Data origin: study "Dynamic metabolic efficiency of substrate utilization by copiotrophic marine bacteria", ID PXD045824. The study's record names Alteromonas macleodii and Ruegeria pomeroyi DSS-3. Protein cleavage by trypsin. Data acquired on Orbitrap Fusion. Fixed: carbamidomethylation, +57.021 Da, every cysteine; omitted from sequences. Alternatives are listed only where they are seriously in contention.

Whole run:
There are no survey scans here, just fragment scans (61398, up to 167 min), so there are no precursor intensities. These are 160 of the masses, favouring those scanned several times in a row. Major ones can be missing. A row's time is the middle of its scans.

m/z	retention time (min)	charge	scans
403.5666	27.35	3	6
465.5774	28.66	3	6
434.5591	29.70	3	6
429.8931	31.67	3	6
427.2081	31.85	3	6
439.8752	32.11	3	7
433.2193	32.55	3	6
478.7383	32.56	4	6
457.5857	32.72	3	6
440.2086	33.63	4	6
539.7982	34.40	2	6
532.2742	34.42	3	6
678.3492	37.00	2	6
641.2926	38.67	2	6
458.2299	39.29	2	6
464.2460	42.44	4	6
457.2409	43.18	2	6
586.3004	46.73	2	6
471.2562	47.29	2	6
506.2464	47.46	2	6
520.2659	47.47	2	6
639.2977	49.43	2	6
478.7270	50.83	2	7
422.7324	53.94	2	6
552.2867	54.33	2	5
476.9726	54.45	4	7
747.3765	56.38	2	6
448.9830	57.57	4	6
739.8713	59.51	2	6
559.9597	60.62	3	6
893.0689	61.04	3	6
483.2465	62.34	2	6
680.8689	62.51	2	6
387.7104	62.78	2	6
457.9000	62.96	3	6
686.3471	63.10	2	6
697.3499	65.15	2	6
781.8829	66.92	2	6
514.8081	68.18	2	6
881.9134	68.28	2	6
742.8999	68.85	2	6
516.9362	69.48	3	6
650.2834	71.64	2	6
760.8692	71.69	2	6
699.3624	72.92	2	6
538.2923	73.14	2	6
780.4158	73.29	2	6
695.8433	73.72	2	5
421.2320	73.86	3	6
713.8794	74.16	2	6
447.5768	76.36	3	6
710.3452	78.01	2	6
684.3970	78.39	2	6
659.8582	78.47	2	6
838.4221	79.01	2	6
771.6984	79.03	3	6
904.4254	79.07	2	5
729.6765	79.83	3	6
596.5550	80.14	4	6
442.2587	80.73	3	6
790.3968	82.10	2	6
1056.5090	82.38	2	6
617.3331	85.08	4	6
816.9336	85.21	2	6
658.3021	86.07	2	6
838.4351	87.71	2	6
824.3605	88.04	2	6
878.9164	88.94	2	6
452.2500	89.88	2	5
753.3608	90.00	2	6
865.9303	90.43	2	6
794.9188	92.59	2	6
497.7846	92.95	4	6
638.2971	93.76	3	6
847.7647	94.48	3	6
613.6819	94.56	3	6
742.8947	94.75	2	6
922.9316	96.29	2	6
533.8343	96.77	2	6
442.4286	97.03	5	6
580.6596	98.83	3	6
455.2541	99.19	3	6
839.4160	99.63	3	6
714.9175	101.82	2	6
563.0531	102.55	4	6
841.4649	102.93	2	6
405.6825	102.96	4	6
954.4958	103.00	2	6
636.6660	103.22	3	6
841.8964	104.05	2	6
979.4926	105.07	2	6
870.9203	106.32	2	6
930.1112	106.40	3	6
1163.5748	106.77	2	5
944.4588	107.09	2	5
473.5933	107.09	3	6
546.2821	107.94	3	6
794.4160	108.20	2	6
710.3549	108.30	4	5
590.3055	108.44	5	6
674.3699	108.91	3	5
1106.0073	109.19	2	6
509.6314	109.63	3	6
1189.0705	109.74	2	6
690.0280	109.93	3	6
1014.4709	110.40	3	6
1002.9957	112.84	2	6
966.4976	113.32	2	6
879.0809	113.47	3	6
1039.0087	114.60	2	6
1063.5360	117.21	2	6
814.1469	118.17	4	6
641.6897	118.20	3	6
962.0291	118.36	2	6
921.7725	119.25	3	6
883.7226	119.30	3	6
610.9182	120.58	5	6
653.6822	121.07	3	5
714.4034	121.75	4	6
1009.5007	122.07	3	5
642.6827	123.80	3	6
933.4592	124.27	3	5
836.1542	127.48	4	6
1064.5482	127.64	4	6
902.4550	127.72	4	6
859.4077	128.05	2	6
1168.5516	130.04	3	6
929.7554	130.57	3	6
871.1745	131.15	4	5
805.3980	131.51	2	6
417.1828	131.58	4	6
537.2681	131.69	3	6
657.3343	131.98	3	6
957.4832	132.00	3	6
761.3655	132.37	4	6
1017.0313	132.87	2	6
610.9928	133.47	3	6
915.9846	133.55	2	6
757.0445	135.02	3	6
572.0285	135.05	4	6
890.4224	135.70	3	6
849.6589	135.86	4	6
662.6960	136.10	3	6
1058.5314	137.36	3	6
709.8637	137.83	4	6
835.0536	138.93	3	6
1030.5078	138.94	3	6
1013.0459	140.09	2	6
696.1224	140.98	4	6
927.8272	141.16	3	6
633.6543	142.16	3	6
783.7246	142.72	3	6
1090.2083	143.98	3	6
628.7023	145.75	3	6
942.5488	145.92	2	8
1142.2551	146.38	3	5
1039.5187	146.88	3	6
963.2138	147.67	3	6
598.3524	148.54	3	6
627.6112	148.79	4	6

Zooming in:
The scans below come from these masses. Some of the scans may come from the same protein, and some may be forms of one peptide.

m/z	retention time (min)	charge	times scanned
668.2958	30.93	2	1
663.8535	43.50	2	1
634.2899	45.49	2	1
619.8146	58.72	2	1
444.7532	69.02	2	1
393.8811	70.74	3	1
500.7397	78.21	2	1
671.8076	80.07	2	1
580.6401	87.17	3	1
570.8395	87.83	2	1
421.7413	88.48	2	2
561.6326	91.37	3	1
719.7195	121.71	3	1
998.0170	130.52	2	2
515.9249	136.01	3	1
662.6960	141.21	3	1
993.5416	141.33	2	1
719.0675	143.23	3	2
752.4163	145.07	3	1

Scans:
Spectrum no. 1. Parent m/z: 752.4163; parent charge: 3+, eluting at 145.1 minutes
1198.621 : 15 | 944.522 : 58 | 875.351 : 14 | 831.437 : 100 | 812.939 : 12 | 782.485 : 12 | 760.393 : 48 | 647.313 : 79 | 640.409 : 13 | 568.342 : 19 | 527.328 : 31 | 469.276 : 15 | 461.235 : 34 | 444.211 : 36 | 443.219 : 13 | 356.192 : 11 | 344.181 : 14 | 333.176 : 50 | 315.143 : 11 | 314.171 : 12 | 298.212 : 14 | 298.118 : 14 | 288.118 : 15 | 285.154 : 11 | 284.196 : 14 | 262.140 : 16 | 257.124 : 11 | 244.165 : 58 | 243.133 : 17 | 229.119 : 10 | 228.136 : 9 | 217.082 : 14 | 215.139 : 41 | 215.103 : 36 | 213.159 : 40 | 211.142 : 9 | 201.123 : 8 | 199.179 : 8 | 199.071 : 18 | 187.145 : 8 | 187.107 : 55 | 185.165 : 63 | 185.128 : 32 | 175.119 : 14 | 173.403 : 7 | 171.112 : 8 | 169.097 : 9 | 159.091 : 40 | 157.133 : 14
Labelled peaks: 262.140 [y2 +DK], 333.176 [y3 +A], 461.235 [y4 +Q], 647.313 [y5 +W], 760.393 [y6 +L], 831.437 [y7 +A], 944.522 [y8 +L], 213.159 [b2 +LV], 284.196 [b3 +A], 469.276 [b5 +NA], 568.342 [b6 +V], 782.485 [b8 +TL], 1198.621 [b12], 443.219 [y4-18], 444.211 [y4-17], 185.165 [a2], 157.133 [int(AL-28)], 171.112 [int(VA)], 185.128 [int(AL)], 187.145 [int(TL-28)], 199.071 [int(ES-18)], 201.123 [int(VT)], 215.139 [int(TL)], 217.082 [int(ES)], 243.133 [int(LE)], 257.124 [int(ANA)], 285.154 [int(VAN)], 288.118 [int(SEA)], 298.212 [int(ALL)], 314.171 [int(EAL)], 315.143 [int(WQ)], 344.181 [int(TLE)], 356.192 [int(VANA)], 159.091 [Imm-W]
Leading candidate: LVANAVTLESEALLALWQADK
Reliability: secure, 99%
Next best: n/a
Source protein: Precorrin-6Y C5,15-methyltransferase (Decarboxylating) (cobL, Q5LPH9)

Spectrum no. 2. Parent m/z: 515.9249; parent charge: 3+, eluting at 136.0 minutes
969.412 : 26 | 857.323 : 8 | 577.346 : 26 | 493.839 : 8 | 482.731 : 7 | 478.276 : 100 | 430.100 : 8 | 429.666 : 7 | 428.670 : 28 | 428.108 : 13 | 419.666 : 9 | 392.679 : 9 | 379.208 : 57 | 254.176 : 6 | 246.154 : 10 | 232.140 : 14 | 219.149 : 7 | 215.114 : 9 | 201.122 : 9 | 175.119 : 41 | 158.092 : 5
Labelled peaks: 175.119 [y1 +R], 379.208 [y3 +GF], 478.276 [y4 +V], 158.092 [y1-17], 201.122 [int(IS)]
Leading candidate: ESYYLPDISVGFR
Reliability: uncertain, 55%
Next best: n/a
Source protein: Putative porin (yjbH, A0A6T9XV17, Alteromonas macleodii), if the peptide is right

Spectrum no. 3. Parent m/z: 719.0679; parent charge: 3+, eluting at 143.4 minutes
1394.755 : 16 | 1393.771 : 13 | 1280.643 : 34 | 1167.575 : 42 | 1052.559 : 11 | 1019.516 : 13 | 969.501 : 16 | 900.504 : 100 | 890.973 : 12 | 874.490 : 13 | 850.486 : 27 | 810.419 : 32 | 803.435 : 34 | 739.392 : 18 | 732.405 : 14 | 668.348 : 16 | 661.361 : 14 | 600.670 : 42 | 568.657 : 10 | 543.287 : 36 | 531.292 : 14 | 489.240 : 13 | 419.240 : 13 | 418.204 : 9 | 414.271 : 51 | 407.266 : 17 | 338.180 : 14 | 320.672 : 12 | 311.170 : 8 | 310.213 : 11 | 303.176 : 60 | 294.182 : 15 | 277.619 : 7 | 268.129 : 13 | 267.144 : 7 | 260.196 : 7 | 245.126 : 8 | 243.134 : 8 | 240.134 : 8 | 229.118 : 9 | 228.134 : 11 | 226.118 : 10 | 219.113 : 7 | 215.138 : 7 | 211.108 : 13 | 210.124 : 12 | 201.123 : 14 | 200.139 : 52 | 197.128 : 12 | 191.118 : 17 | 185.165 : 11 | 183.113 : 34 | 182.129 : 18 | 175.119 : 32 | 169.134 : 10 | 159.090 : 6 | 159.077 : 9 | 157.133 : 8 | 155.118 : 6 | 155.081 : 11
Labelled peaks: 175.119 [y1 +R], 303.176 [y3 +AG], 418.204 [y4 +D], 531.292 [y5 +L], 668.348 [y6 +H], 739.392 [y7 +A], 810.419 [y8 +A], 1052.559 [y10 +EI], 1167.575 [y11 +D], 1280.643 [y12 +L], 900.504 [y17(2+)], 228.134 [b2 +QV], 210.124 [b2-18], 211.108 [b2-17], 267.144 [b3-18], 268.129 [b3-17], 338.180 [b4-18], 200.139 [a2], 169.134 [int(PV-28)], 197.128 [int(PV)], 201.123 [int(LD-28)], 215.138 [int(EI-28)], 226.118 [int(GAP)], 229.118 [int(LD)], 243.134 [int(EI)], 294.182 [int(PPV)], 310.213 [int(PVL)], 407.266 [int(PPVL)]
Leading candidate: QVGAPPVLLLDEIAAHLDAGR
Reliability: secure, 99%
Next best: n/a
Source protein: DNA replication and repair protein RecF (recF, Q5LWV2)

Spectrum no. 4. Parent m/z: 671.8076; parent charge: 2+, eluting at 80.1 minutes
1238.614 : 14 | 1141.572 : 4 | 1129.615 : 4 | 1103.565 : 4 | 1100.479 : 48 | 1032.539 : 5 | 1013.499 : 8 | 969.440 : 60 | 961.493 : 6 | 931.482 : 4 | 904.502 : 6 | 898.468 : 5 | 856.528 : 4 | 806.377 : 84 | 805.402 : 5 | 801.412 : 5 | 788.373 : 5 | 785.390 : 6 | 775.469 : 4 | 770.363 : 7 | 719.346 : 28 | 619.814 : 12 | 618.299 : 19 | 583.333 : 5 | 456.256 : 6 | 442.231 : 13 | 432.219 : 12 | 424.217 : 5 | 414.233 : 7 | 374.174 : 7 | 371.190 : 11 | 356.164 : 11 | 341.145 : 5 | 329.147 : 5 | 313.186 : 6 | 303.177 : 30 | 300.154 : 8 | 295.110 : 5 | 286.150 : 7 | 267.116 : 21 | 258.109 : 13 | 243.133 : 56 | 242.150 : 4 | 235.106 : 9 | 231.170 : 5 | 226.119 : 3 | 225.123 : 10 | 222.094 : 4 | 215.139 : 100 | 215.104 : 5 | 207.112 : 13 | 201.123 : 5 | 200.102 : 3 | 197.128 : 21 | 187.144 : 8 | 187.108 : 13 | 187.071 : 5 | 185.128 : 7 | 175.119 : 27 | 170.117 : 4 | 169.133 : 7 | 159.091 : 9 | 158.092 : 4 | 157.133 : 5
Labelled peaks: 175.119 [y1 +R], 303.177 [y2 +Q], 432.219 [y3 +E], 618.299 [y4 +W], 719.346 [y5 +T], 806.377 [y6 +S], 969.440 [y7 +Y], 1100.479 [y8 +M], 243.133 [b2 +EI], 374.174 [b3 +M], 158.092 [y1-17], 286.150 [y2-17], 788.373 [y6-18], 225.123 [b2-18], 356.164 [b3-18], 215.139 [a2], 258.109 [int(EQ)], 267.116 [int(MY-28)], 295.110 [int(MY)], 159.091 [Imm-W]
Leading candidate: EIMYSTWEQR
Reliability: secure, 99%
Next best: n/a
Source protein: Glycosyl transferase family 2 (SPO2598, Q5LQ95)

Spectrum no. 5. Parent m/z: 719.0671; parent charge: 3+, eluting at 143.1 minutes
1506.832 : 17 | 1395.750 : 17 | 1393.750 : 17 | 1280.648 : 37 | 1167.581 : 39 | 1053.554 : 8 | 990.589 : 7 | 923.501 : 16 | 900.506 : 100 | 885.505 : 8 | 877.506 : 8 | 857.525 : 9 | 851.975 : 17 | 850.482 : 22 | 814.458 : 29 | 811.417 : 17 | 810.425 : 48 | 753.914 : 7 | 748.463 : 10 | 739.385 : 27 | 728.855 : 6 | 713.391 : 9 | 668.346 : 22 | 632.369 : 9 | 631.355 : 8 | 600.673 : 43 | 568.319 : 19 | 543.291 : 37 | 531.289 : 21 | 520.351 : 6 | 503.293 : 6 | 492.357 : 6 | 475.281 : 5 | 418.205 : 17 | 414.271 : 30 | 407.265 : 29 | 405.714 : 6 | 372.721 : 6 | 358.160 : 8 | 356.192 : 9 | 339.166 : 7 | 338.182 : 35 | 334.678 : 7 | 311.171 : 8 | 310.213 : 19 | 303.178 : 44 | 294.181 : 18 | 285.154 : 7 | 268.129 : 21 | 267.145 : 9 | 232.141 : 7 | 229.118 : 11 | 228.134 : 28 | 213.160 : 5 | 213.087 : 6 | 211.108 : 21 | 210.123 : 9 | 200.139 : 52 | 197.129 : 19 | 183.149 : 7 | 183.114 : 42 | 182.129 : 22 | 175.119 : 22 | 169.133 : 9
The same precursor as scan 3 and at about the same time. Shared peaks include that scan's y4, y5, y6, y7, y8, y11, y12 and y17(2+).
Labelled peaks: 175.119 [y1 +R], 232.141 [y2 +G], 303.178 [y3 +A], 418.205 [y4 +D], 531.289 [y5 +L], 668.346 [y6 +H], 334.678 [y6(2+)], 739.385 [y7 +A], 810.425 [y8 +A], 405.714 [y8(2+)], 923.501 [y9 +I], 1167.581 [y11 +DE], 1280.648 [y12 +L], 1393.750 [y13 +L], 1506.832 [y14 +L], 753.914 [y14(2+)], 851.975 [y16(2+) +PV], 900.506 [y17(2+) +P], 228.134 [b2 +QV], 285.154 [b3 +G], 356.192 [b4 +A], 210.123 [b2-18], 211.108 [b2-17], 267.145 [b3-18], 268.129 [b3-17], 338.182 [b4-18], 339.166 [b4-17], 631.355 [b7-18], 857.525 [b9-18], 200.139 [a2], 713.391 [parent-17(3+)], 169.133 [int(PV-28)], 197.129 [int(PV)], 213.160 [int(VL)], 229.118 [int(LD)], 294.181 [int(PPV)], 310.213 [int(PVL)], 358.160 [int(LDE)], 407.265 [int(PPVL)], 520.351 [int(PPVLL)]
Leading candidate: QVGAPPVLLLDEIAAHLDAGR
Reliability: secure, 99%
Next best: n/a
Source protein: DNA replication and repair protein RecF (recF, Q5LWV2)

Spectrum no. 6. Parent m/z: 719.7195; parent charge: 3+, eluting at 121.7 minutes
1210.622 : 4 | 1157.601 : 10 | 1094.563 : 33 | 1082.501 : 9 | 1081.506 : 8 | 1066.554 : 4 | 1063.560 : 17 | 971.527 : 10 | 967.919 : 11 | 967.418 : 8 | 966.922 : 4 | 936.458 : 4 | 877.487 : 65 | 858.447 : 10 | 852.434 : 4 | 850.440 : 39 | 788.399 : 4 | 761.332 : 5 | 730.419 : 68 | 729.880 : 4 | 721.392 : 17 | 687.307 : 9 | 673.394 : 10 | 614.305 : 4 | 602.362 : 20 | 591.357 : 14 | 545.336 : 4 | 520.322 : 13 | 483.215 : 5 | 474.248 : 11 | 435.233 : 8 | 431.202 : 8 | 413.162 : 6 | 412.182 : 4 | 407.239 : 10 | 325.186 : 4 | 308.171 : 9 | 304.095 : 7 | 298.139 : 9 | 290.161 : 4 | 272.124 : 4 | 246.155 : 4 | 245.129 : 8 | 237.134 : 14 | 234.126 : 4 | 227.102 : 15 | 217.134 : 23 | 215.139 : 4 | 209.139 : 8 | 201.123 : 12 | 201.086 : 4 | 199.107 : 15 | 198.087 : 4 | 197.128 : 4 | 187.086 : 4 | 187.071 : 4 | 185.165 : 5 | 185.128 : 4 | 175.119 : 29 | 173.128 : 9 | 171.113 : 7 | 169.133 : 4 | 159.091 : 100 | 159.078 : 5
Labelled peaks: 175.119 [y1 +R], 246.155 [y2 +A], 545.336 [y5 +SVI], 602.362 [y6 +G], 673.394 [y7 +A], 730.419 [y8 +G], 877.487 [y9 +F], 1063.560 [y10 +W], 1210.622 [y11 +F], 237.134 [b2 +HV], 308.171 [b3 +A], 407.239 [b4 +V], 520.322 [b5 +L], 591.357 [b6 +A], 850.440 [b9 +SGD], 474.248 [b10(2+) +P], 1094.563 [b11 +F], 290.161 [b3-18], 209.139 [a2], 159.078 [int(AS)], 171.113 [int(VA)], 185.128 [int(LA)], 217.134 [int(PF-28)], 245.129 [int(PF)], 159.091 [Imm-W]
Leading candidate: HVAVLASGDPFWFGAGSVIAR
Reliability: probable, 90%
Next best: n/a
Source protein: Precorrin-6Y C5,15-methyltransferase (Decarboxylating) (cobL, Q5LPH9)

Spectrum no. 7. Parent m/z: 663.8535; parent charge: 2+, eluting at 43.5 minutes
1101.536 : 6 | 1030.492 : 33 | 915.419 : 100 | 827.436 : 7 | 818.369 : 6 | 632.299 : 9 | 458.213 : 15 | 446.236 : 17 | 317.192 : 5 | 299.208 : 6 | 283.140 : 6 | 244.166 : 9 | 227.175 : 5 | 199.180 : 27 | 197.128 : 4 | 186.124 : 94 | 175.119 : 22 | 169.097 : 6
Labelled peaks: 175.119 [y1 +R], 317.192 [y3 +AA], 446.236 [y4 +E], 632.299 [y6 +AD], 818.369 [y8 +AD], 915.419 [y9 +P], 458.213 [y9(2+)], 227.175 [b2 +IL], 199.180 [a2], 169.097 [int(PA)], 186.124 [int(GK)], 299.208 [int(LGK)]
Leading candidate: ILGKPADADEAAR
Reliability: secure, 99%
Next best: n/a
Source protein: dTTP/UTP pyrophosphatase (SPOA0078, Q5LLE9)

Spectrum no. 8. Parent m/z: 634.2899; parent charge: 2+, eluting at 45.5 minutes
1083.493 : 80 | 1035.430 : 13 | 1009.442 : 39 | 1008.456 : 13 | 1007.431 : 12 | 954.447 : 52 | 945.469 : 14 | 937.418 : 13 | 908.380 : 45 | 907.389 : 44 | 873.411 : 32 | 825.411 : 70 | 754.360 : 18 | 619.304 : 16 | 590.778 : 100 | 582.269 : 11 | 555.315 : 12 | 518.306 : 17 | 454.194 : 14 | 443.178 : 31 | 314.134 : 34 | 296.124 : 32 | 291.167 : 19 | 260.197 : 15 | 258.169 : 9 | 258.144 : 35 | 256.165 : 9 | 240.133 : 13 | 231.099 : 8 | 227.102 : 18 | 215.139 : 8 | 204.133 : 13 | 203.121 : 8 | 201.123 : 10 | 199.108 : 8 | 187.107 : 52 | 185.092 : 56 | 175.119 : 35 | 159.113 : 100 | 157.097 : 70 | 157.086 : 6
Labelled peaks: none
Leading candidate: none found

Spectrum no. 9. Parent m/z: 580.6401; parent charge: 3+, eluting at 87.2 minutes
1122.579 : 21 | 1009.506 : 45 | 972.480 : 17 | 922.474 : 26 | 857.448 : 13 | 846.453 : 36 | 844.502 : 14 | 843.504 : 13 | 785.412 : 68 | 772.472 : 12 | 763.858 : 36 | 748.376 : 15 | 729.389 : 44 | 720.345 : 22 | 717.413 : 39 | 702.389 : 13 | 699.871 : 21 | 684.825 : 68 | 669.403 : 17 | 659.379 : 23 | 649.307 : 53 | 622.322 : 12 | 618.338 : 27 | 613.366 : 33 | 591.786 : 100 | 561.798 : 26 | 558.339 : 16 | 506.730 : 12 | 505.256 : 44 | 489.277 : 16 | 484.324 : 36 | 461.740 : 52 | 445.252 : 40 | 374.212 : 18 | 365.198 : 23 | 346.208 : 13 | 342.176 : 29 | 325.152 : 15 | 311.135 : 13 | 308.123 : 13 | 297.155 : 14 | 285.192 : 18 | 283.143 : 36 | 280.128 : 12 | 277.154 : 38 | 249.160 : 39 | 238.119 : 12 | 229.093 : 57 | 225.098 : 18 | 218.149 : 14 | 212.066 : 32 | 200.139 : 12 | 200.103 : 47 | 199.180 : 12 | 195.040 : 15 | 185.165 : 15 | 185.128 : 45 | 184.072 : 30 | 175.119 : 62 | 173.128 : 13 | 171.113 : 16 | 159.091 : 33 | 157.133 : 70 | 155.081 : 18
Labelled peaks: 175.119 [y1 +R], 484.324 [y4 +PLV], 613.366 [y5 +E], 785.412 [y7 +GD], 922.474 [y8 +H], 461.740 [y8(2+)], 1009.506 [y9 +S], 505.256 [y9(2+)], 1122.579 [y10 +I], 561.798 [y10(2+)], 618.338 [y11(2+) +I], 699.871 [y12(2+) +Y], 229.093 [b2 +NN], 342.176 [b3 +L], 212.066 [b2-17], 325.152 [b3-17]
Leading candidate: NNLYIISHGDEPLVR
Reliability: secure, 99%
Next best: n/a
Source protein: Glycosyl transferase family 2 (SPO2598, Q5LQ95)
Probably co-isolated: AALLDHIAQTGSIAAAGR, charge 3, m/z 579.32; its peaks: 374.212 [y4], 445.252 [y5], 558.339 [y6], 702.389 [y8]

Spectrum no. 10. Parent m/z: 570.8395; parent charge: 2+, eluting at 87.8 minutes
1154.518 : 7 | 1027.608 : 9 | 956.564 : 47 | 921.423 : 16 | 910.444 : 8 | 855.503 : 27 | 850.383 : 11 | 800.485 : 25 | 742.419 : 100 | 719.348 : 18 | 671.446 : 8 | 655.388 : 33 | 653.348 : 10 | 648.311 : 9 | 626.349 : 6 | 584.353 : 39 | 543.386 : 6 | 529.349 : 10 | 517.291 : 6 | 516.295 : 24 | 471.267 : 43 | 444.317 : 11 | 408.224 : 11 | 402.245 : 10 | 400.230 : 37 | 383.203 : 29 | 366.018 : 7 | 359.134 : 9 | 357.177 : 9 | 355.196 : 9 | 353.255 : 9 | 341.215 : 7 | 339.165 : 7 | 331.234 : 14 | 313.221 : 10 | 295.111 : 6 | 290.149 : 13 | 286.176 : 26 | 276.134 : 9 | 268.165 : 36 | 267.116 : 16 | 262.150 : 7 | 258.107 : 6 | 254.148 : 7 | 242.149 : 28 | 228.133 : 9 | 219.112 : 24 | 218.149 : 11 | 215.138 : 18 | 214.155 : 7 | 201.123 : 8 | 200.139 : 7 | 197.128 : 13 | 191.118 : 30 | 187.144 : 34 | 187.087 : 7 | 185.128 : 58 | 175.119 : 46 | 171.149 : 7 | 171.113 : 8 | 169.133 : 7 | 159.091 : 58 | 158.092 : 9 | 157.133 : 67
Labelled peaks: 175.119 [y1 +R], 400.230 [y3 +PQ], 471.267 [y4 +A], 584.353 [y5 +L], 655.388 [y6 +A], 742.419 [y7 +S], 855.503 [y8 +L], 185.128 [b2 +AL], 286.176 [b3 +T], 158.092 [y1-17], 383.203 [y3-17], 268.165 [b3-18], 157.133 [a2], 187.144 [int(LT-28)], 197.128 [int(LT-18)], 201.123 [int(LS)], 215.138 [int(LT)]
Leading candidate: ALTLSALAPQR
Reliability: secure, 99%
Next best: n/a
Source protein: Precorrin-6Y C5,15-methyltransferase (Decarboxylating) (cobL, Q5LPH9)
Probably co-isolated: LAGVEQVILAK, charge 2, m/z 570.85; its peaks: 218.149 [y2], 242.149 [b3], 331.234 [y3], 341.215 [b4], 444.317 [y4], 543.386 [y5], 671.446 [y6], 800.485 [y7], 1027.608 [y10]

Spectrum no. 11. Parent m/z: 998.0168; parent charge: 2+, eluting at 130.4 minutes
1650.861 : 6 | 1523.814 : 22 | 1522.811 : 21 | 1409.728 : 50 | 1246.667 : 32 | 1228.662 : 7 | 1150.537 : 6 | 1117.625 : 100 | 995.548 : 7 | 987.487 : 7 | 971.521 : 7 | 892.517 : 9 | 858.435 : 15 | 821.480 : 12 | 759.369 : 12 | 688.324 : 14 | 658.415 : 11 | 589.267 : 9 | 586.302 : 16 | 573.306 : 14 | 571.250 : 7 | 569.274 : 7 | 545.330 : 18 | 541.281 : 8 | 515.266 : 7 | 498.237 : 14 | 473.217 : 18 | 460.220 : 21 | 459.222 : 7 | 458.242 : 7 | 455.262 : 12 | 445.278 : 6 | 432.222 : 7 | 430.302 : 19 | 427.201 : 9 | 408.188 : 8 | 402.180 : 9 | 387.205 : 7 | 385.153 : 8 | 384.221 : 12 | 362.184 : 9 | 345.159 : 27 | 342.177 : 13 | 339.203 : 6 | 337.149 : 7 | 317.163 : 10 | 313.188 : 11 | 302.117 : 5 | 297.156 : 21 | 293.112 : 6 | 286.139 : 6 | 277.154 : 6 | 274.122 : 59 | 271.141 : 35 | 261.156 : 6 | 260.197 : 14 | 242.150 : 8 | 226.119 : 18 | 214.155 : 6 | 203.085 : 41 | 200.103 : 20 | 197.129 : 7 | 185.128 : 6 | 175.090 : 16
Labelled peaks: 260.197 [y2 +LK], 430.302 [y4 +AV], 545.330 [y5 +D], 658.415 [y6 +I], 821.480 [y7 +Y], 892.517 [y8 +A], 1117.625 [y10 +PQ], 1246.667 [y11 +E], 1409.728 [y12 +Y], 1522.811 [y13 +L], 1650.861 [y14 +Q], 203.085 [b2 +AM], 274.122 [b3 +A], 345.159 [b4 +A], 473.217 [b5 +Q], 586.302 [b6 +L], 1228.662 [y11-18], 569.274 [b6-17], 175.090 [a2], 317.163 [a4], 200.103 [int(AQ)], 214.155 [int(QL-28)], 226.119 [int(PQ)], 242.150 [int(QL)], 271.141 [int(AAQ)], 277.154 [int(LY)], 286.139 [int(DAV)], 293.112 [int(YE)], 297.156 [int(PQA)], 313.188 [int(AQL)], 402.180 [int(MAAQ)], 460.220 [int(PQAY)], 573.306 [int(PQAYI)], 1523.814 [y13 isotope]
Leading candidate: AMAAQLYEPQAYIDAVLK
Reliability: secure, 99%
Next best: n/a
Source protein: PH adaption potassium efflux system protein PhaD (phaD, Q5LPF3)

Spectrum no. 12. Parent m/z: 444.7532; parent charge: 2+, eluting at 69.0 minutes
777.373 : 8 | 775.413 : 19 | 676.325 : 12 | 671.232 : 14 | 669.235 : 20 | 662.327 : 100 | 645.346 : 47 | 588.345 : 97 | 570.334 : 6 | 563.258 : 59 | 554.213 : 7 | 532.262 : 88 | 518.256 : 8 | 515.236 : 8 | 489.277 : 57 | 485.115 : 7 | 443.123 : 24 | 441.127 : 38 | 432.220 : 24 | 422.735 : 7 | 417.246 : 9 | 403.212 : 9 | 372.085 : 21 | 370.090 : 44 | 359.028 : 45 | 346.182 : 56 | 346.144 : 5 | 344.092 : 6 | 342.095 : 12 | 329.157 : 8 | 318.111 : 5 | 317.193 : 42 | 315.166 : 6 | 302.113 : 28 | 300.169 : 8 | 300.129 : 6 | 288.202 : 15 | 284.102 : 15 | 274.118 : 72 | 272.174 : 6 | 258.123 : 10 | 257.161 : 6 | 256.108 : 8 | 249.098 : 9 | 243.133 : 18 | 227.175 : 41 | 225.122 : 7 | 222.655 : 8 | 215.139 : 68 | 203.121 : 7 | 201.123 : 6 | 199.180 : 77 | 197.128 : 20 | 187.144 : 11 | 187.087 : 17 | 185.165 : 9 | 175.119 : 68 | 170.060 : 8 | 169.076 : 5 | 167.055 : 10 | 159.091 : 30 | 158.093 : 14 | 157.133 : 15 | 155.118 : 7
Labelled peaks: 175.119 [y1 +R], 317.193 [y3 +AA], 432.220 [y4 +D], 563.258 [y5 +M], 662.327 [y6 +V], 775.413 [y7 +L], 227.175 [b2 +LL], 158.093 [y1-17], 300.169 [y3-17], 199.180 [a2], 318.111 [int(MDA)], 346.144 [int(VMD)]
Leading candidate: LLVMDAAR
Reliability: secure, 99%
Next best: n/a
Source protein: PH adaption potassium efflux system protein PhaD (phaD, Q5LPF3)

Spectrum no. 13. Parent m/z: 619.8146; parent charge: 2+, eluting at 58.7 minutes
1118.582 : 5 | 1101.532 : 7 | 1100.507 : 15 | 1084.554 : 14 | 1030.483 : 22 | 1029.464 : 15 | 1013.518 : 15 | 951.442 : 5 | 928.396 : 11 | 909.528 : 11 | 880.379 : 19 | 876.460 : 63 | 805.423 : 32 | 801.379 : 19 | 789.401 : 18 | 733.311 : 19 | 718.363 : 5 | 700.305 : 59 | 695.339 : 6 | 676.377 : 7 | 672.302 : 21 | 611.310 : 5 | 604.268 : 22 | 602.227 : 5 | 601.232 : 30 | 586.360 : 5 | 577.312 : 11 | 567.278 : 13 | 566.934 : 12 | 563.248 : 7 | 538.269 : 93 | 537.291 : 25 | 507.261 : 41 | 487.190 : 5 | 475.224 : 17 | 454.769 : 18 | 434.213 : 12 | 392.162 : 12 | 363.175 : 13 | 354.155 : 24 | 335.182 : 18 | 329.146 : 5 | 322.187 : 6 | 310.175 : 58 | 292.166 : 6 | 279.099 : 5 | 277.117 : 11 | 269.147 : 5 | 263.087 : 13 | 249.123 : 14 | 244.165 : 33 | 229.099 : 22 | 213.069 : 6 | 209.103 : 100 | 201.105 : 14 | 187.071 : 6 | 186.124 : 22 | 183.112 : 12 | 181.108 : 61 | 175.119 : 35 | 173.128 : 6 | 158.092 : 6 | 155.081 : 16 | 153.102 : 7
Labelled peaks: 175.119 [y1 +R], 577.312 [y5], 676.377 [y6 +V], 805.423 [y7 +E], 876.460 [y8 +A], 1013.518 [y9 +H], 507.261 [y9(2+)], 1084.554 [y10 +A], 155.081 [b2 +GP], 363.175 [b4 +AH], 434.213 [b5 +A], 158.092 [y1-17], 335.182 [a4], 611.310 [parent-17(2+)]
Leading candidate: GPAHAEVTGLMR
Reliability: probable, 90%
Next best: n/a
Source protein: ParA family protein (SPO0461, Q5LW81)
Probably co-isolated: HAYDNVPMYK, charge 2, m/z 619.29; its peaks: 209.103 [b2], 310.175 [y2], 487.190 [b4], 538.269 [y4], 601.232 [b5], 700.305 [b6], 928.396 [b8], 1029.464 [y8], 1100.507 [y9]

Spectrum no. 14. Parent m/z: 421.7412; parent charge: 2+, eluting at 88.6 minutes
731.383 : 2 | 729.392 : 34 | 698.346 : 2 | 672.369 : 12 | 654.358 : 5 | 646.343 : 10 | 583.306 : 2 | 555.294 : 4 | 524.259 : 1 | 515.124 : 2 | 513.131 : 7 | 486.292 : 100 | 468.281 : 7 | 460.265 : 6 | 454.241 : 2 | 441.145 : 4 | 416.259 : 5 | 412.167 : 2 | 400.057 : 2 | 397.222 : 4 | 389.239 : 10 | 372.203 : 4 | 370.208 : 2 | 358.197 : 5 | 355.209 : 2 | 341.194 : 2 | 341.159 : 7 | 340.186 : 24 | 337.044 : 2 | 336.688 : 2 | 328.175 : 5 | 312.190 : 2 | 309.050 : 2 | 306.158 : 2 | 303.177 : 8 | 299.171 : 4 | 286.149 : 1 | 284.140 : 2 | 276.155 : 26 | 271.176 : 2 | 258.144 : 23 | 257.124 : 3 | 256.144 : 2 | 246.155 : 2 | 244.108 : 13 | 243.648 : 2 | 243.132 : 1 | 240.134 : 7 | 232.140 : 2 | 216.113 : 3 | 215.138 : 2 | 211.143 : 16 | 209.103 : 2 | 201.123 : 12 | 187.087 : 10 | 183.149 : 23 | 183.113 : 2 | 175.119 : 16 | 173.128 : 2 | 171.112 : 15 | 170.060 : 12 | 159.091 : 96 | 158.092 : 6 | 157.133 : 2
Labelled peaks: 276.155 [y2 +EK], 389.239 [y3 +L], 486.292 [y4 +P], 243.648 [y4(2+)], 672.369 [y5 +W], 336.688 [y5(2+)], 729.392 [y6 +G], 171.112 [b2 +LG], 454.241 [b4 +WP], 258.144 [y2-18], 468.281 [y4-18], 654.358 [y5-18], 328.175 [y5-17(2+)], 183.149 [int(PL-28)], 211.143 [int(PL)], 215.138 [int(LE-28)], 216.113 [int(GW-28)], 243.132 [int(LE)], 244.108 [int(GW)], 256.144 [int(WP-28)], 284.140 [int(WP)], 340.186 [int(PLE)], 341.159 [int(GWP)], 397.222 [int(WPL)], 159.091 [Imm-W]
Leading candidate: LGWPLEK
Reliability: secure, 99%
Next best: n/a
Source protein: Precorrin-6Y C5,15-methyltransferase (Decarboxylating) (cobL, Q5LPH9)

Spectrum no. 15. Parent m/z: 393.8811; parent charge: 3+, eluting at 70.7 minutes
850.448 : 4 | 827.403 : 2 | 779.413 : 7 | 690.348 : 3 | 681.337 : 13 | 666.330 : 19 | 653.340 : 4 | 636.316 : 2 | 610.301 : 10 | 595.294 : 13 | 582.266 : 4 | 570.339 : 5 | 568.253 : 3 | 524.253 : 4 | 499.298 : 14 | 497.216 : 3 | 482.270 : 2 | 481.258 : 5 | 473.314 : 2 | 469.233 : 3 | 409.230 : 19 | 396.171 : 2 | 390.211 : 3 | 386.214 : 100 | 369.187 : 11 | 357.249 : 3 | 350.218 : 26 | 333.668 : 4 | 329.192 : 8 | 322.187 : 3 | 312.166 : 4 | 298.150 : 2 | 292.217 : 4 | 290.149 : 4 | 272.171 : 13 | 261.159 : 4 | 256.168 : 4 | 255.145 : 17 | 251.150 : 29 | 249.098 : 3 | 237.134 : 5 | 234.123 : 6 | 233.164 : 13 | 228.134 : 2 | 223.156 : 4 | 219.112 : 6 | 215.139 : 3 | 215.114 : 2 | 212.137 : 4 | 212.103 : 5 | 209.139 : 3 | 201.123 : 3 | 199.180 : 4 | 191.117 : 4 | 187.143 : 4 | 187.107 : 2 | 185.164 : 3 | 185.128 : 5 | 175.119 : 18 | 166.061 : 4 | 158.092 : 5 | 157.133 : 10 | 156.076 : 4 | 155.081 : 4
Labelled peaks: 175.119 [y1 +R], 272.171 [y2 +P], 329.192 [y3 +G], 386.214 [y4 +G], 499.298 [y5 +L], 570.339 [y6 +A], 251.150 [b2 +LH], 350.218 [b3 +V], 481.258 [b4 +M], 610.301 [b5 +E], 681.337 [b6 +A], 158.092 [y1-17], 255.145 [y2-17], 312.166 [y3-17], 369.187 [y4-17], 482.270 [y5-17], 223.156 [a2], 653.340 [a6], 155.081 [int(GP)], 157.133 [int(AL-28)], 185.128 [int(AL)], 209.139 [int(HV-28)], 212.103 [int(GGP)], 228.134 [int(LGG)], 237.134 [int(HV)], 497.216 [int(HVME)]
Leading candidate: LHVMEALGGPR
Reliability: secure, 99%
Next best: n/a
Source protein: Precorrin-6Y C5,15-methyltransferase (Decarboxylating) (cobL, Q5LPH9)
Probably co-isolated: LFAALAADHPR, charge 3, m/z 394.55; its peaks: 261.159 [b2], 409.230 [y3], 524.253 [y4], 595.294 [y5], 666.330 [y6], 779.413 [y7], 850.448 [y8]

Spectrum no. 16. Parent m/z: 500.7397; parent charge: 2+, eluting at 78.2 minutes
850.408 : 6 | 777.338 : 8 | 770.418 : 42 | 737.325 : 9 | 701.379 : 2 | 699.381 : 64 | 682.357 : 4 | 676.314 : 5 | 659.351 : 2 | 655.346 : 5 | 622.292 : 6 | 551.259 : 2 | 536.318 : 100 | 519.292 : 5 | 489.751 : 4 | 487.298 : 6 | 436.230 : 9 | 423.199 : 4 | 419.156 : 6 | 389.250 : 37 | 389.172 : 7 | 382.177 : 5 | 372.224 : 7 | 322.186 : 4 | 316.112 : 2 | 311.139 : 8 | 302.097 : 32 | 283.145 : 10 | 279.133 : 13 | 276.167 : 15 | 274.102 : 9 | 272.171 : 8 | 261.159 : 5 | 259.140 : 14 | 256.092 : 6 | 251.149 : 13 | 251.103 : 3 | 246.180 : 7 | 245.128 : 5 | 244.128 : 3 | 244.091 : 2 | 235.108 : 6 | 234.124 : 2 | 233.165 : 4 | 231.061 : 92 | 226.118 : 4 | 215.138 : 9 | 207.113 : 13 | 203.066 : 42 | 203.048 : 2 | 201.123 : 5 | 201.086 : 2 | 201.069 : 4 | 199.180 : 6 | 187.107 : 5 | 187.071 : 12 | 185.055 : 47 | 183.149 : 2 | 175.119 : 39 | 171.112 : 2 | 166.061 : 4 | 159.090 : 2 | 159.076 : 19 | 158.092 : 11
Labelled peaks: 175.119 [y1 +R], 276.167 [y2 +T], 389.250 [y3 +L], 536.318 [y4 +F], 699.381 [y5 +Y], 770.418 [y6 +A], 231.061 [b2 +DD], 302.097 [b3 +A], 158.092 [y1-17], 259.140 [y2-17], 372.224 [y3-17], 519.292 [y4-17], 682.357 [y5-17], 203.066 [a2], 274.102 [a3], 159.076 [int(DA-28)], 187.071 [int(DA)], 207.113 [int(AY-28)], 215.138 [int(LT)], 233.165 [int(FL-28)], 235.108 [int(AY)], 261.159 [int(FL)], 283.145 [int(YF-28)], 311.139 [int(YF)], 382.177 [int(AYF)]
Leading candidate: DDAYFLTR
Reliability: secure, 99%
Next best: n/a
Source protein: Glycosyl transferase family 2 (SPO2598, Q5LQ95)

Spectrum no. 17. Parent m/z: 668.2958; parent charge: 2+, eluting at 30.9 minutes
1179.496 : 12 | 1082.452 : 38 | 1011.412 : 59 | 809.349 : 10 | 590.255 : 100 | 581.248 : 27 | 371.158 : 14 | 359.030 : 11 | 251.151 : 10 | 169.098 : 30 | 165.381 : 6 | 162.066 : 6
Labelled peaks: 809.349 [y7], 1011.412 [y9 +SD], 1082.452 [y10 +A], 1179.496 [y11 +P], 590.255 [y11(2+)], 581.248 [y11-18(2+)], 169.098 [int(PA)], 371.158 [int(PASD)]
Leading candidate: GVPASDCSTGEQK
Reliability: probable, 90%
Next best: n/a
Source protein: DNA replication and repair protein RecF (recF, Q5LWV2)

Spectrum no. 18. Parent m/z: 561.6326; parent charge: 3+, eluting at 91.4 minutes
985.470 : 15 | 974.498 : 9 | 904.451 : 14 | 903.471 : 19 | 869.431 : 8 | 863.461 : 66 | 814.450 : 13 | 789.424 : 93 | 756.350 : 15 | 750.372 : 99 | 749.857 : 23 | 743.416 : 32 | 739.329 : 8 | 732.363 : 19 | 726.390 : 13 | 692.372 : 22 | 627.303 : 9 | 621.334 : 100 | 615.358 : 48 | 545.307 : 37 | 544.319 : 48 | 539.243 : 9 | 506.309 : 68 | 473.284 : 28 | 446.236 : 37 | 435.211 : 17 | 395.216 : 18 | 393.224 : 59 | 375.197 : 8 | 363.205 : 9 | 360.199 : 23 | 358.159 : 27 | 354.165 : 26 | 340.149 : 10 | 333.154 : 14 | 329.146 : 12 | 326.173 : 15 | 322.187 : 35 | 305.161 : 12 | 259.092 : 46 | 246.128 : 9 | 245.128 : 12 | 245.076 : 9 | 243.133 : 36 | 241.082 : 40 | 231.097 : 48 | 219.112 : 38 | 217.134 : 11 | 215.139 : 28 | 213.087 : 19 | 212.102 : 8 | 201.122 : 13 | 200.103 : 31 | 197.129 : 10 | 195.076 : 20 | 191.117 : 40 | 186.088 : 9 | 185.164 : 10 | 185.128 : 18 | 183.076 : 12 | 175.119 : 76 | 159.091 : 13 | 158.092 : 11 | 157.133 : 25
Labelled peaks: 175.119 [y1 +R], 360.199 [y3 +AN], 473.284 [y4 +L], 544.319 [y5 +A], 615.358 [y6 +A], 743.416 [y7 +Q], 814.450 [y8 +A], 621.334 [y12(2+)], 200.103 [b2 +AQ], 329.146 [b3 +E], 627.303 [b6 +LNA], 756.350 [b7 +E], 869.431 [b8 +L], 158.092 [y1-17], 726.390 [y7-17], 183.076 [b2-17], 539.243 [b5-17], 739.329 [b7-17]
Leading candidate: AQELNAELAQAALANR
Reliability: secure, 99%
Next best: n/a
Source protein: ParA family protein (SPO0461, Q5LW81)
Probably co-isolated: FANPFVAAER, charge 2, m/z 561.29; its peaks: 219.112 [b2], 333.154 [b3], 375.197 [y3], 446.236 [y4], 545.307 [y5], 692.372 [y6], 789.424 [y7], 903.471 [y8], 974.498 [y9]

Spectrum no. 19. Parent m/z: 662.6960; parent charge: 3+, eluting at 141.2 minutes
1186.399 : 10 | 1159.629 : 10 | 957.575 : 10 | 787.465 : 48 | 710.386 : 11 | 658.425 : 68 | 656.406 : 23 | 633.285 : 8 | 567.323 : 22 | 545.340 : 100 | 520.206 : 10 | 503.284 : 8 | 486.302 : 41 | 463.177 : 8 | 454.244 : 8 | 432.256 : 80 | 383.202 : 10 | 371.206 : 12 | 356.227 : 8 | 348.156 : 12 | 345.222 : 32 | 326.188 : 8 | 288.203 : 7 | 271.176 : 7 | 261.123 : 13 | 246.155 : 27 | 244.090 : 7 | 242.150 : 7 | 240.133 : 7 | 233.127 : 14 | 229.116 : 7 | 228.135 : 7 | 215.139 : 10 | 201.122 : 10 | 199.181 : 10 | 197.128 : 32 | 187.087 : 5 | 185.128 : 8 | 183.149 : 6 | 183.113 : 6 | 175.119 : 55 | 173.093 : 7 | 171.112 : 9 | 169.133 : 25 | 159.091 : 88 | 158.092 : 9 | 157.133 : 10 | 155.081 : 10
Labelled peaks: 175.119 [y1 +R], 288.203 [y2 +L], 345.222 [y3 +G], 432.256 [y4 +S], 545.340 [y5 +L], 658.425 [y6 +I], 787.465 [y7 +E], 957.575 [y9 +GL], 1159.629 [y11 +SD], 710.386 [y13(2+) +PY], 185.128 [b2 +IA], 371.206 [b3 +W], 567.323 [b5 +PV], 158.092 [y1-17], 271.176 [y2-17], 157.133 [a2], 169.133 [int(PV-28)], 171.112 [int(GL)], 183.113 [int(LS-18)], 197.128 [int(PV)], 201.122 [int(LS)], 233.127 [int(PY-28)], 261.123 [int(PY)], 348.156 [int(PYS)], 454.244 [int(AWPV)], 520.206 [int(PYSDG)], 633.285 [int(PYSDGL)], 159.091 [Imm-W]
Leading candidate: IAWPVPYSDGLEILSGLR
Reliability: secure, 99%
Next best: n/a
Source protein: Precorrin-6Y C5,15-methyltransferase (Decarboxylating) (cobL, Q5LPH9)

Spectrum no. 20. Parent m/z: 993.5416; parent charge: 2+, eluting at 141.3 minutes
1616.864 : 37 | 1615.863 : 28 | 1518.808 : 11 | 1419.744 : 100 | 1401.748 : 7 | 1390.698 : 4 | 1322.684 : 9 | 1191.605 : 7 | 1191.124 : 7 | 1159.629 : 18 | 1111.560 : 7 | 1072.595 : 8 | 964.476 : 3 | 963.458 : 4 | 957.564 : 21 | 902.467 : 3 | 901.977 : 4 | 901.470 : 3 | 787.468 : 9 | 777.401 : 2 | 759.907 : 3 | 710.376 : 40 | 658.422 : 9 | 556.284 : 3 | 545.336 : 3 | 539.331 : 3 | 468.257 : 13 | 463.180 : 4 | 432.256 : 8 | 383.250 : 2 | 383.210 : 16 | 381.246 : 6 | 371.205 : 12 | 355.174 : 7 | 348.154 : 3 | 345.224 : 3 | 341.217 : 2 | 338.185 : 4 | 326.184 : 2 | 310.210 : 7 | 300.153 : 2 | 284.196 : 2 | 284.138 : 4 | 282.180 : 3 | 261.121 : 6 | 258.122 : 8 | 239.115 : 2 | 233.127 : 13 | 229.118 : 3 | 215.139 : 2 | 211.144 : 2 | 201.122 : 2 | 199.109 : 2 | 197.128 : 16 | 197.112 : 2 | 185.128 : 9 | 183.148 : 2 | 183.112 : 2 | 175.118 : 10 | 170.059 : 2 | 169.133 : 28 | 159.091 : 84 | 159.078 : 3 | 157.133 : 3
Same neutral mass as scan 19, at another charge and at about the same time. Shared peaks include that scan's y3, y4, y5, y6, y7, y9, y11 and y13(2+).
Labelled peaks: 175.118 [y1 +R], 345.224 [y3 +GL], 432.256 [y4 +S], 545.336 [y5 +L], 658.422 [y6 +I], 787.468 [y7 +E], 957.564 [y9 +GL], 1072.595 [y10 +D], 1159.629 [y11 +S], 1322.684 [y12 +Y], 1419.744 [y13 +P], 710.376 [y13(2+)], 1518.808 [y14 +V], 759.907 [y14(2+)], 1615.863 [y15 +P], 901.470 [y16(2+) +W], 185.128 [b2 +IA], 371.205 [b3 +W], 468.257 [b4 +P], 1401.748 [y13-18], 157.133 [a2], 169.133 [int(PV-28)], 183.112 [int(LS-18)], 197.128 [int(PV)], 201.122 [int(LS)], 233.127 [int(PY-28)], 258.122 [int(AW)], 261.121 [int(PY)], 284.138 [int(WP)], 300.153 [int(GLE)], 348.154 [int(PYS)], 355.174 [int(AWP)], 463.180 [int(PYSD)], 159.091 [Imm-W], 901.977 [y16(2+) isotope], 1616.864 [y15 isotope]
Leading candidate: IAWPVPYSDGLEILSGLR
Reliability: secure, 99%
Next best: n/a
Source protein: Precorrin-6Y C5,15-methyltransferase (Decarboxylating) (cobL, Q5LPH9)

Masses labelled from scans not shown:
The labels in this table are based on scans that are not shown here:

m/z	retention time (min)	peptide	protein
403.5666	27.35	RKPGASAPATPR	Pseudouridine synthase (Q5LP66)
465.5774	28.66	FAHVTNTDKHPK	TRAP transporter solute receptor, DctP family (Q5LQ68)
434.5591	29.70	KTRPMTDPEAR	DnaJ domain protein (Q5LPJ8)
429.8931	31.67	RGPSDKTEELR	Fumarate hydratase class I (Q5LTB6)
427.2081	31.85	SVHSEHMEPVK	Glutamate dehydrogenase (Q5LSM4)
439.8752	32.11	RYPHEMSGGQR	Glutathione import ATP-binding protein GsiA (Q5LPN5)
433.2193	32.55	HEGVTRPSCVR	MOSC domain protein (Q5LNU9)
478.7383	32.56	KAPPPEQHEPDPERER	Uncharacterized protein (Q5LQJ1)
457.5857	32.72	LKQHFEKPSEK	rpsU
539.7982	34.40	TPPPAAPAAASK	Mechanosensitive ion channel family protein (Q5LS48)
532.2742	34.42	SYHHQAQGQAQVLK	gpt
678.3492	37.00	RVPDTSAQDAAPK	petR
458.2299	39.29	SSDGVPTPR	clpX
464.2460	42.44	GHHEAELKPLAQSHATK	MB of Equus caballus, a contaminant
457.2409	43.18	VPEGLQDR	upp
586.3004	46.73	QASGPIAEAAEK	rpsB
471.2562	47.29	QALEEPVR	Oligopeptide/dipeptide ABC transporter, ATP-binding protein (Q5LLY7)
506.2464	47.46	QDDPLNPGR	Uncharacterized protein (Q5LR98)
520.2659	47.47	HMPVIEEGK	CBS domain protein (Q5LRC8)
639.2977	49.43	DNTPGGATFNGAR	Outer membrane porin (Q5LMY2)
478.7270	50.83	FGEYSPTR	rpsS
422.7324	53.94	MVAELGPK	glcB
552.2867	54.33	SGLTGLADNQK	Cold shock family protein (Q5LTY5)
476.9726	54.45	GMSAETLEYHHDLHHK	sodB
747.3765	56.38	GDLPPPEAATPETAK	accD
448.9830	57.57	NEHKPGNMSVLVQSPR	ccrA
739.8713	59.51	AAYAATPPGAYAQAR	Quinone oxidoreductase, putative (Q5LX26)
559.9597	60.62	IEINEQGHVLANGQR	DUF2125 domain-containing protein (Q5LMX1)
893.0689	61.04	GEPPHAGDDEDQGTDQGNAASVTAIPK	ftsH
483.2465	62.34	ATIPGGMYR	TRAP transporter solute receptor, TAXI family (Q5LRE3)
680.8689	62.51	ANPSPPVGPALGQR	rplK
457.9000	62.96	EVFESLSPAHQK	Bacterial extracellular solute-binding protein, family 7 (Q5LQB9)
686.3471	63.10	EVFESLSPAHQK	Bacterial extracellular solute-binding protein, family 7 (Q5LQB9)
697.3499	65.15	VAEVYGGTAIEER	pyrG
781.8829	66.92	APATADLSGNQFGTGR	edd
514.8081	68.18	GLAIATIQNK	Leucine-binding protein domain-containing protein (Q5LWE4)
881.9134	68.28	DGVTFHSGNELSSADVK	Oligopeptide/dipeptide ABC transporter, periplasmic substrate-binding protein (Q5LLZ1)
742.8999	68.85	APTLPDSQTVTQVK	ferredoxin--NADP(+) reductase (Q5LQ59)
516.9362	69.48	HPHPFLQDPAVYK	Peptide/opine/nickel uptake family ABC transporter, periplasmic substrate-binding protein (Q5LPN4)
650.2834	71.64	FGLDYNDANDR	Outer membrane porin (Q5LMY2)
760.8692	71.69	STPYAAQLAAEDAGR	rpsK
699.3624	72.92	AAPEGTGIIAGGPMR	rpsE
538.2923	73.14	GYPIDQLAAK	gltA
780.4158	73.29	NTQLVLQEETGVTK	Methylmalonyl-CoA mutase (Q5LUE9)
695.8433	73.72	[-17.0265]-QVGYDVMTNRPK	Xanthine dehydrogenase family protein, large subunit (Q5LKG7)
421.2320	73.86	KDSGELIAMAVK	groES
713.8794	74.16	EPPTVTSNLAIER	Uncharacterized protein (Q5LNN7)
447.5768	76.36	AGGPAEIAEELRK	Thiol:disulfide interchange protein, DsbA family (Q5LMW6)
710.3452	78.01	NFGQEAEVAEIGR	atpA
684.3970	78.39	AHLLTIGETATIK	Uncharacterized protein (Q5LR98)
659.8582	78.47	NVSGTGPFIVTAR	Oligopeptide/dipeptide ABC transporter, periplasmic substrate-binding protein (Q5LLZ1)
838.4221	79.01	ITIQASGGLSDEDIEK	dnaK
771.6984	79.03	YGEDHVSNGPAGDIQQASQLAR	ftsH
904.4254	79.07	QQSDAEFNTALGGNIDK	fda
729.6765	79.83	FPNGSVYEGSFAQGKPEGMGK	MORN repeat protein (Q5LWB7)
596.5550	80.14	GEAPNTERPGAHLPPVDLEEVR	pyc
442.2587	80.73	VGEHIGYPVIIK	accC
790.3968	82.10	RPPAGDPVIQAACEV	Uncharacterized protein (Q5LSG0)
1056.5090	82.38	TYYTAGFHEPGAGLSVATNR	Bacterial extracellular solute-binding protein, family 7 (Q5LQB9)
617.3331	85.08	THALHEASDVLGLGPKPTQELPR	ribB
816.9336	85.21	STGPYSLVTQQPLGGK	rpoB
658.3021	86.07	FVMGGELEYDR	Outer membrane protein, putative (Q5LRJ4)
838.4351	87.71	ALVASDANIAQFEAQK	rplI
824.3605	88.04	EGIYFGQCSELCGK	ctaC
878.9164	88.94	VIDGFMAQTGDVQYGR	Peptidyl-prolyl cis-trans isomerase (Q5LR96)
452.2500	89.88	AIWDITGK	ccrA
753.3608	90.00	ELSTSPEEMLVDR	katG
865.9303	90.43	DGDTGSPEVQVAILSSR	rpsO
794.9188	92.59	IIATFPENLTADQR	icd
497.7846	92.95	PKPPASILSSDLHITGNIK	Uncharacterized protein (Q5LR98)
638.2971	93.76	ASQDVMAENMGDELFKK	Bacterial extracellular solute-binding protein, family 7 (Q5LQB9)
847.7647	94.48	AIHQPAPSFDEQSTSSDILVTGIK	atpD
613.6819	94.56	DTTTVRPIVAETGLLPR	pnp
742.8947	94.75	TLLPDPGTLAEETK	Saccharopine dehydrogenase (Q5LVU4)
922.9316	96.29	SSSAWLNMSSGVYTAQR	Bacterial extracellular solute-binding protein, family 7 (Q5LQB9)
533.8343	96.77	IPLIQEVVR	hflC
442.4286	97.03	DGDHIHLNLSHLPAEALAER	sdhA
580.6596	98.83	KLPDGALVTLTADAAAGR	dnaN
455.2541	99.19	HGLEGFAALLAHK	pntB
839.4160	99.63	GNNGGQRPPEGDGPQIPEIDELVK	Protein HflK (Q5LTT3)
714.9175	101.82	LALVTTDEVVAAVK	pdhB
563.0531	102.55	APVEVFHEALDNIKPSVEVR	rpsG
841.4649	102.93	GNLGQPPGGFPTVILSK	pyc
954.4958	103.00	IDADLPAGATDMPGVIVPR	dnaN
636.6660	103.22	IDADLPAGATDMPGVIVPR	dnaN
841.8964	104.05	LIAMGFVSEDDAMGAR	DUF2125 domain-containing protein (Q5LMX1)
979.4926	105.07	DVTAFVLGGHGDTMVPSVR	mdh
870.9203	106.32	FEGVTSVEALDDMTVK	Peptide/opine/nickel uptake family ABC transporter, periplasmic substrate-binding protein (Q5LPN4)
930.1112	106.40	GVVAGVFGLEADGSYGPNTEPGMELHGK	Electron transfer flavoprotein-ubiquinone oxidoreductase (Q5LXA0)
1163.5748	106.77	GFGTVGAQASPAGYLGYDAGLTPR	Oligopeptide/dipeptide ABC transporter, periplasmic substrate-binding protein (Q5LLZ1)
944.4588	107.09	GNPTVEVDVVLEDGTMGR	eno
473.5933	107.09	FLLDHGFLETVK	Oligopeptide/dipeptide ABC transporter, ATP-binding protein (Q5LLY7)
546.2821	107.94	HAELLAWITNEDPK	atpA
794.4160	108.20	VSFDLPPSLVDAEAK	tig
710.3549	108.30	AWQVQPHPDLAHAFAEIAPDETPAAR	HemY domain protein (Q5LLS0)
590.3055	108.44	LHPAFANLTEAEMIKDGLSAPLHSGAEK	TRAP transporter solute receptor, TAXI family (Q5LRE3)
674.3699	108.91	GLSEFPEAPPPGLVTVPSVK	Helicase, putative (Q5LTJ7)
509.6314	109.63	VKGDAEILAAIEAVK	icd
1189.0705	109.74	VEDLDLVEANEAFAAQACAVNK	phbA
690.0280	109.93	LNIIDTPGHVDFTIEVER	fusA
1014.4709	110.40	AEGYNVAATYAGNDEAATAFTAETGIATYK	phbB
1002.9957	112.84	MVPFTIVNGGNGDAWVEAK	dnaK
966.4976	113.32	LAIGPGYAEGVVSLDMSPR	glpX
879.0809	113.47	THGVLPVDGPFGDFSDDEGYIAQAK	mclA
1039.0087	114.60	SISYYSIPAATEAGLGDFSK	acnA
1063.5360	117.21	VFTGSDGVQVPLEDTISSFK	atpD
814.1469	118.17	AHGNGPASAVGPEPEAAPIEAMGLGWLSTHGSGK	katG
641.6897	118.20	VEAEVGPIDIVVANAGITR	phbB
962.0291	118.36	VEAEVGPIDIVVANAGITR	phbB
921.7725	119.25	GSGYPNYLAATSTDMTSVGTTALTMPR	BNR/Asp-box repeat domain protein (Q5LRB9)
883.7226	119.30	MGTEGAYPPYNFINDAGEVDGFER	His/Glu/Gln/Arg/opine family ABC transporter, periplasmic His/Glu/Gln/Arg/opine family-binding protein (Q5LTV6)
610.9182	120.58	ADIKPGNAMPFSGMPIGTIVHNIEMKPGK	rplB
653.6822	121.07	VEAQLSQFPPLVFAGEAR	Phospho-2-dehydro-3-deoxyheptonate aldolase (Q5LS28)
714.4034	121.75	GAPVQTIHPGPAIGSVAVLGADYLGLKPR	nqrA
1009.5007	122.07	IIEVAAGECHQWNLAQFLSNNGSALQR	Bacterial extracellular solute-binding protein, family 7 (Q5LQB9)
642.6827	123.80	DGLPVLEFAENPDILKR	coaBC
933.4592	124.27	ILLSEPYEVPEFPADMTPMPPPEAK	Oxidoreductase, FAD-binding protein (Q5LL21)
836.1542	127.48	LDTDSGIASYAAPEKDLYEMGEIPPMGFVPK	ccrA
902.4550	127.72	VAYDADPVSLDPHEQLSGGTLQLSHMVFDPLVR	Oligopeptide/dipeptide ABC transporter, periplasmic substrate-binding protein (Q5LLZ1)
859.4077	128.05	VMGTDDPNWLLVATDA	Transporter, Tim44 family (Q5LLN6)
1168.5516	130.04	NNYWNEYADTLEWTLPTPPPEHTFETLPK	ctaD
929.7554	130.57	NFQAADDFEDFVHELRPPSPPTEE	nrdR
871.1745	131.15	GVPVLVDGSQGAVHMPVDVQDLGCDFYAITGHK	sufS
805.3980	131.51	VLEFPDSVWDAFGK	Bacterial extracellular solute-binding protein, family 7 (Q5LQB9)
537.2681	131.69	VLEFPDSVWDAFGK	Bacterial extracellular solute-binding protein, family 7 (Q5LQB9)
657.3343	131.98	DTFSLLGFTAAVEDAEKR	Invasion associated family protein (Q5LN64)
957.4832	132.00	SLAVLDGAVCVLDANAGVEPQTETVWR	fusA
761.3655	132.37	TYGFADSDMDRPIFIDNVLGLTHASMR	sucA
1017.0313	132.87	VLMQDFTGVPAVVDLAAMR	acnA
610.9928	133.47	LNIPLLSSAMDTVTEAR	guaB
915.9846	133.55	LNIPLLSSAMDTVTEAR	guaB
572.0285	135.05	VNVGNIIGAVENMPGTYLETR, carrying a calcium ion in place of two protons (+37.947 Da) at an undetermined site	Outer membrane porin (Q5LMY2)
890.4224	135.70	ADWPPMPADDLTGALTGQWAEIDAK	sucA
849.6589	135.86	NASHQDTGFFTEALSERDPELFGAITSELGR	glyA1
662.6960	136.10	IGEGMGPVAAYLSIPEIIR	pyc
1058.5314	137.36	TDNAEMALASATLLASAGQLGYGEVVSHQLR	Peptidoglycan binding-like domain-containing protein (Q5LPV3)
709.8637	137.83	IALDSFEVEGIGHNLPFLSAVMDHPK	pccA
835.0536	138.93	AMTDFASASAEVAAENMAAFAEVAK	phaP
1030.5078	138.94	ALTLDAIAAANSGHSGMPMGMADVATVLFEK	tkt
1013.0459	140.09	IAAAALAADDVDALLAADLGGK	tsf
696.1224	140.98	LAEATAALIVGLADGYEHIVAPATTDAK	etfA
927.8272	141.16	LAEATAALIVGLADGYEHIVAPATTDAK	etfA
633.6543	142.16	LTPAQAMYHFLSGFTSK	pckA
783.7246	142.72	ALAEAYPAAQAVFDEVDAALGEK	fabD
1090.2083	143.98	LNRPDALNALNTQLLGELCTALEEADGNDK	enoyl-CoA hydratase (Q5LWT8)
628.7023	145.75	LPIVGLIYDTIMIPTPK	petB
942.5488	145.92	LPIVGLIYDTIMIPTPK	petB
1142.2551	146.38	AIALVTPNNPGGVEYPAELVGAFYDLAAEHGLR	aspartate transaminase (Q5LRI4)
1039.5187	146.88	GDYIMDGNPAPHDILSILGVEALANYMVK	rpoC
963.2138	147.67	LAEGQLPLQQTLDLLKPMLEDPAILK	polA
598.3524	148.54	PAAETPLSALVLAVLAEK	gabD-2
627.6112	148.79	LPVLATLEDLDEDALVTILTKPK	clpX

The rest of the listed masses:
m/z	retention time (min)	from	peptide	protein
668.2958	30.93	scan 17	GVPASDCSTGEQK	recF
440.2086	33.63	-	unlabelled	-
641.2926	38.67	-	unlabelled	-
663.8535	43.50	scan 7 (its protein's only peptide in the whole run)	ILGKPADADEAAR	SPOA0078 (rests on one peptide)
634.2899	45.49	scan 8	unlabelled	-
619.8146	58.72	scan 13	GPAHAEVTGLMR	ParA family protein (Q5LW81)
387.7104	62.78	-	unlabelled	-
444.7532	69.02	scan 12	LLVMDAAR	phaD
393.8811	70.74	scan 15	LHVMEALGGPR	cobL
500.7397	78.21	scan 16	DDAYFLTR	Glycosyl transferase family 2 (Q5LQ95)
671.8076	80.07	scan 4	EIMYSTWEQR	Glycosyl transferase family 2 (Q5LQ95)
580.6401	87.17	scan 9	NNLYIISHGDEPLVR	Glycosyl transferase family 2 (Q5LQ95)
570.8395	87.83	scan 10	ALTLSALAPQR	cobL
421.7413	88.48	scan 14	LGWPLEK	cobL
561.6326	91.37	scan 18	AQELNAELAQAALANR	ParA family protein (Q5LW81)
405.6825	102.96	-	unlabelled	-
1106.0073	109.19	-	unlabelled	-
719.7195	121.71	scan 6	HVAVLASGDPFWFGAGSVIAR	cobL
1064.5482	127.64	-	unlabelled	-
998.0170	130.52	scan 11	AMAAQLYEPQAYIDAVLK	phaD
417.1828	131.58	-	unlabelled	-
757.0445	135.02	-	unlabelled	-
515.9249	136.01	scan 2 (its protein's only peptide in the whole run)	ESYYLPDISVGFR (uncertain)	yjbH, if the peptide is right (rests on one peptide)
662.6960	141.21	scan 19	IAWPVPYSDGLEILSGLR	cobL
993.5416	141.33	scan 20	IAWPVPYSDGLEILSGLR	cobL
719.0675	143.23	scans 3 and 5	QVGAPPVLLLDEIAAHLDAGR	recF
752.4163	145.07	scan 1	LVANAVTLESEALLALWQADK	cobL

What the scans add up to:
- Scans 1, 6, 10, 14, 15, 19 and 20: 6 peptides of Precorrin-6Y C5,15-methyltransferase (Decarboxylating) (cobL, Q5LPH9). These scans cover residues 52-69, 72-92, 115-121, 172-182, 239-249 and 345-365 of its 399 residues.
- Scans 3, 5 and 17: 2 peptides of DNA replication and repair protein RecF (recF, Q5LWV2). These scans cover residues 268-280 and 297-317 of its 366 residues.
- Scans 4, 9 and 16: 3 peptides of Glycosyl transferase family 2 (SPO2598, Q5LQ95). These scans cover residues 39-46, 58-72 and 282-291 of its 319 residues.
- Scans 11 and 12: 2 peptides of PH adaption potassium efflux system protein PhaD (phaD, Q5LPF3). These scans cover residues 396-403 and 494-511 of its 515 residues.
- Scans 13 and 18: 2 peptides of ParA family protein (SPO0461, Q5LW81). These scans cover residues 156-171 and 190-201 of its 209 residues.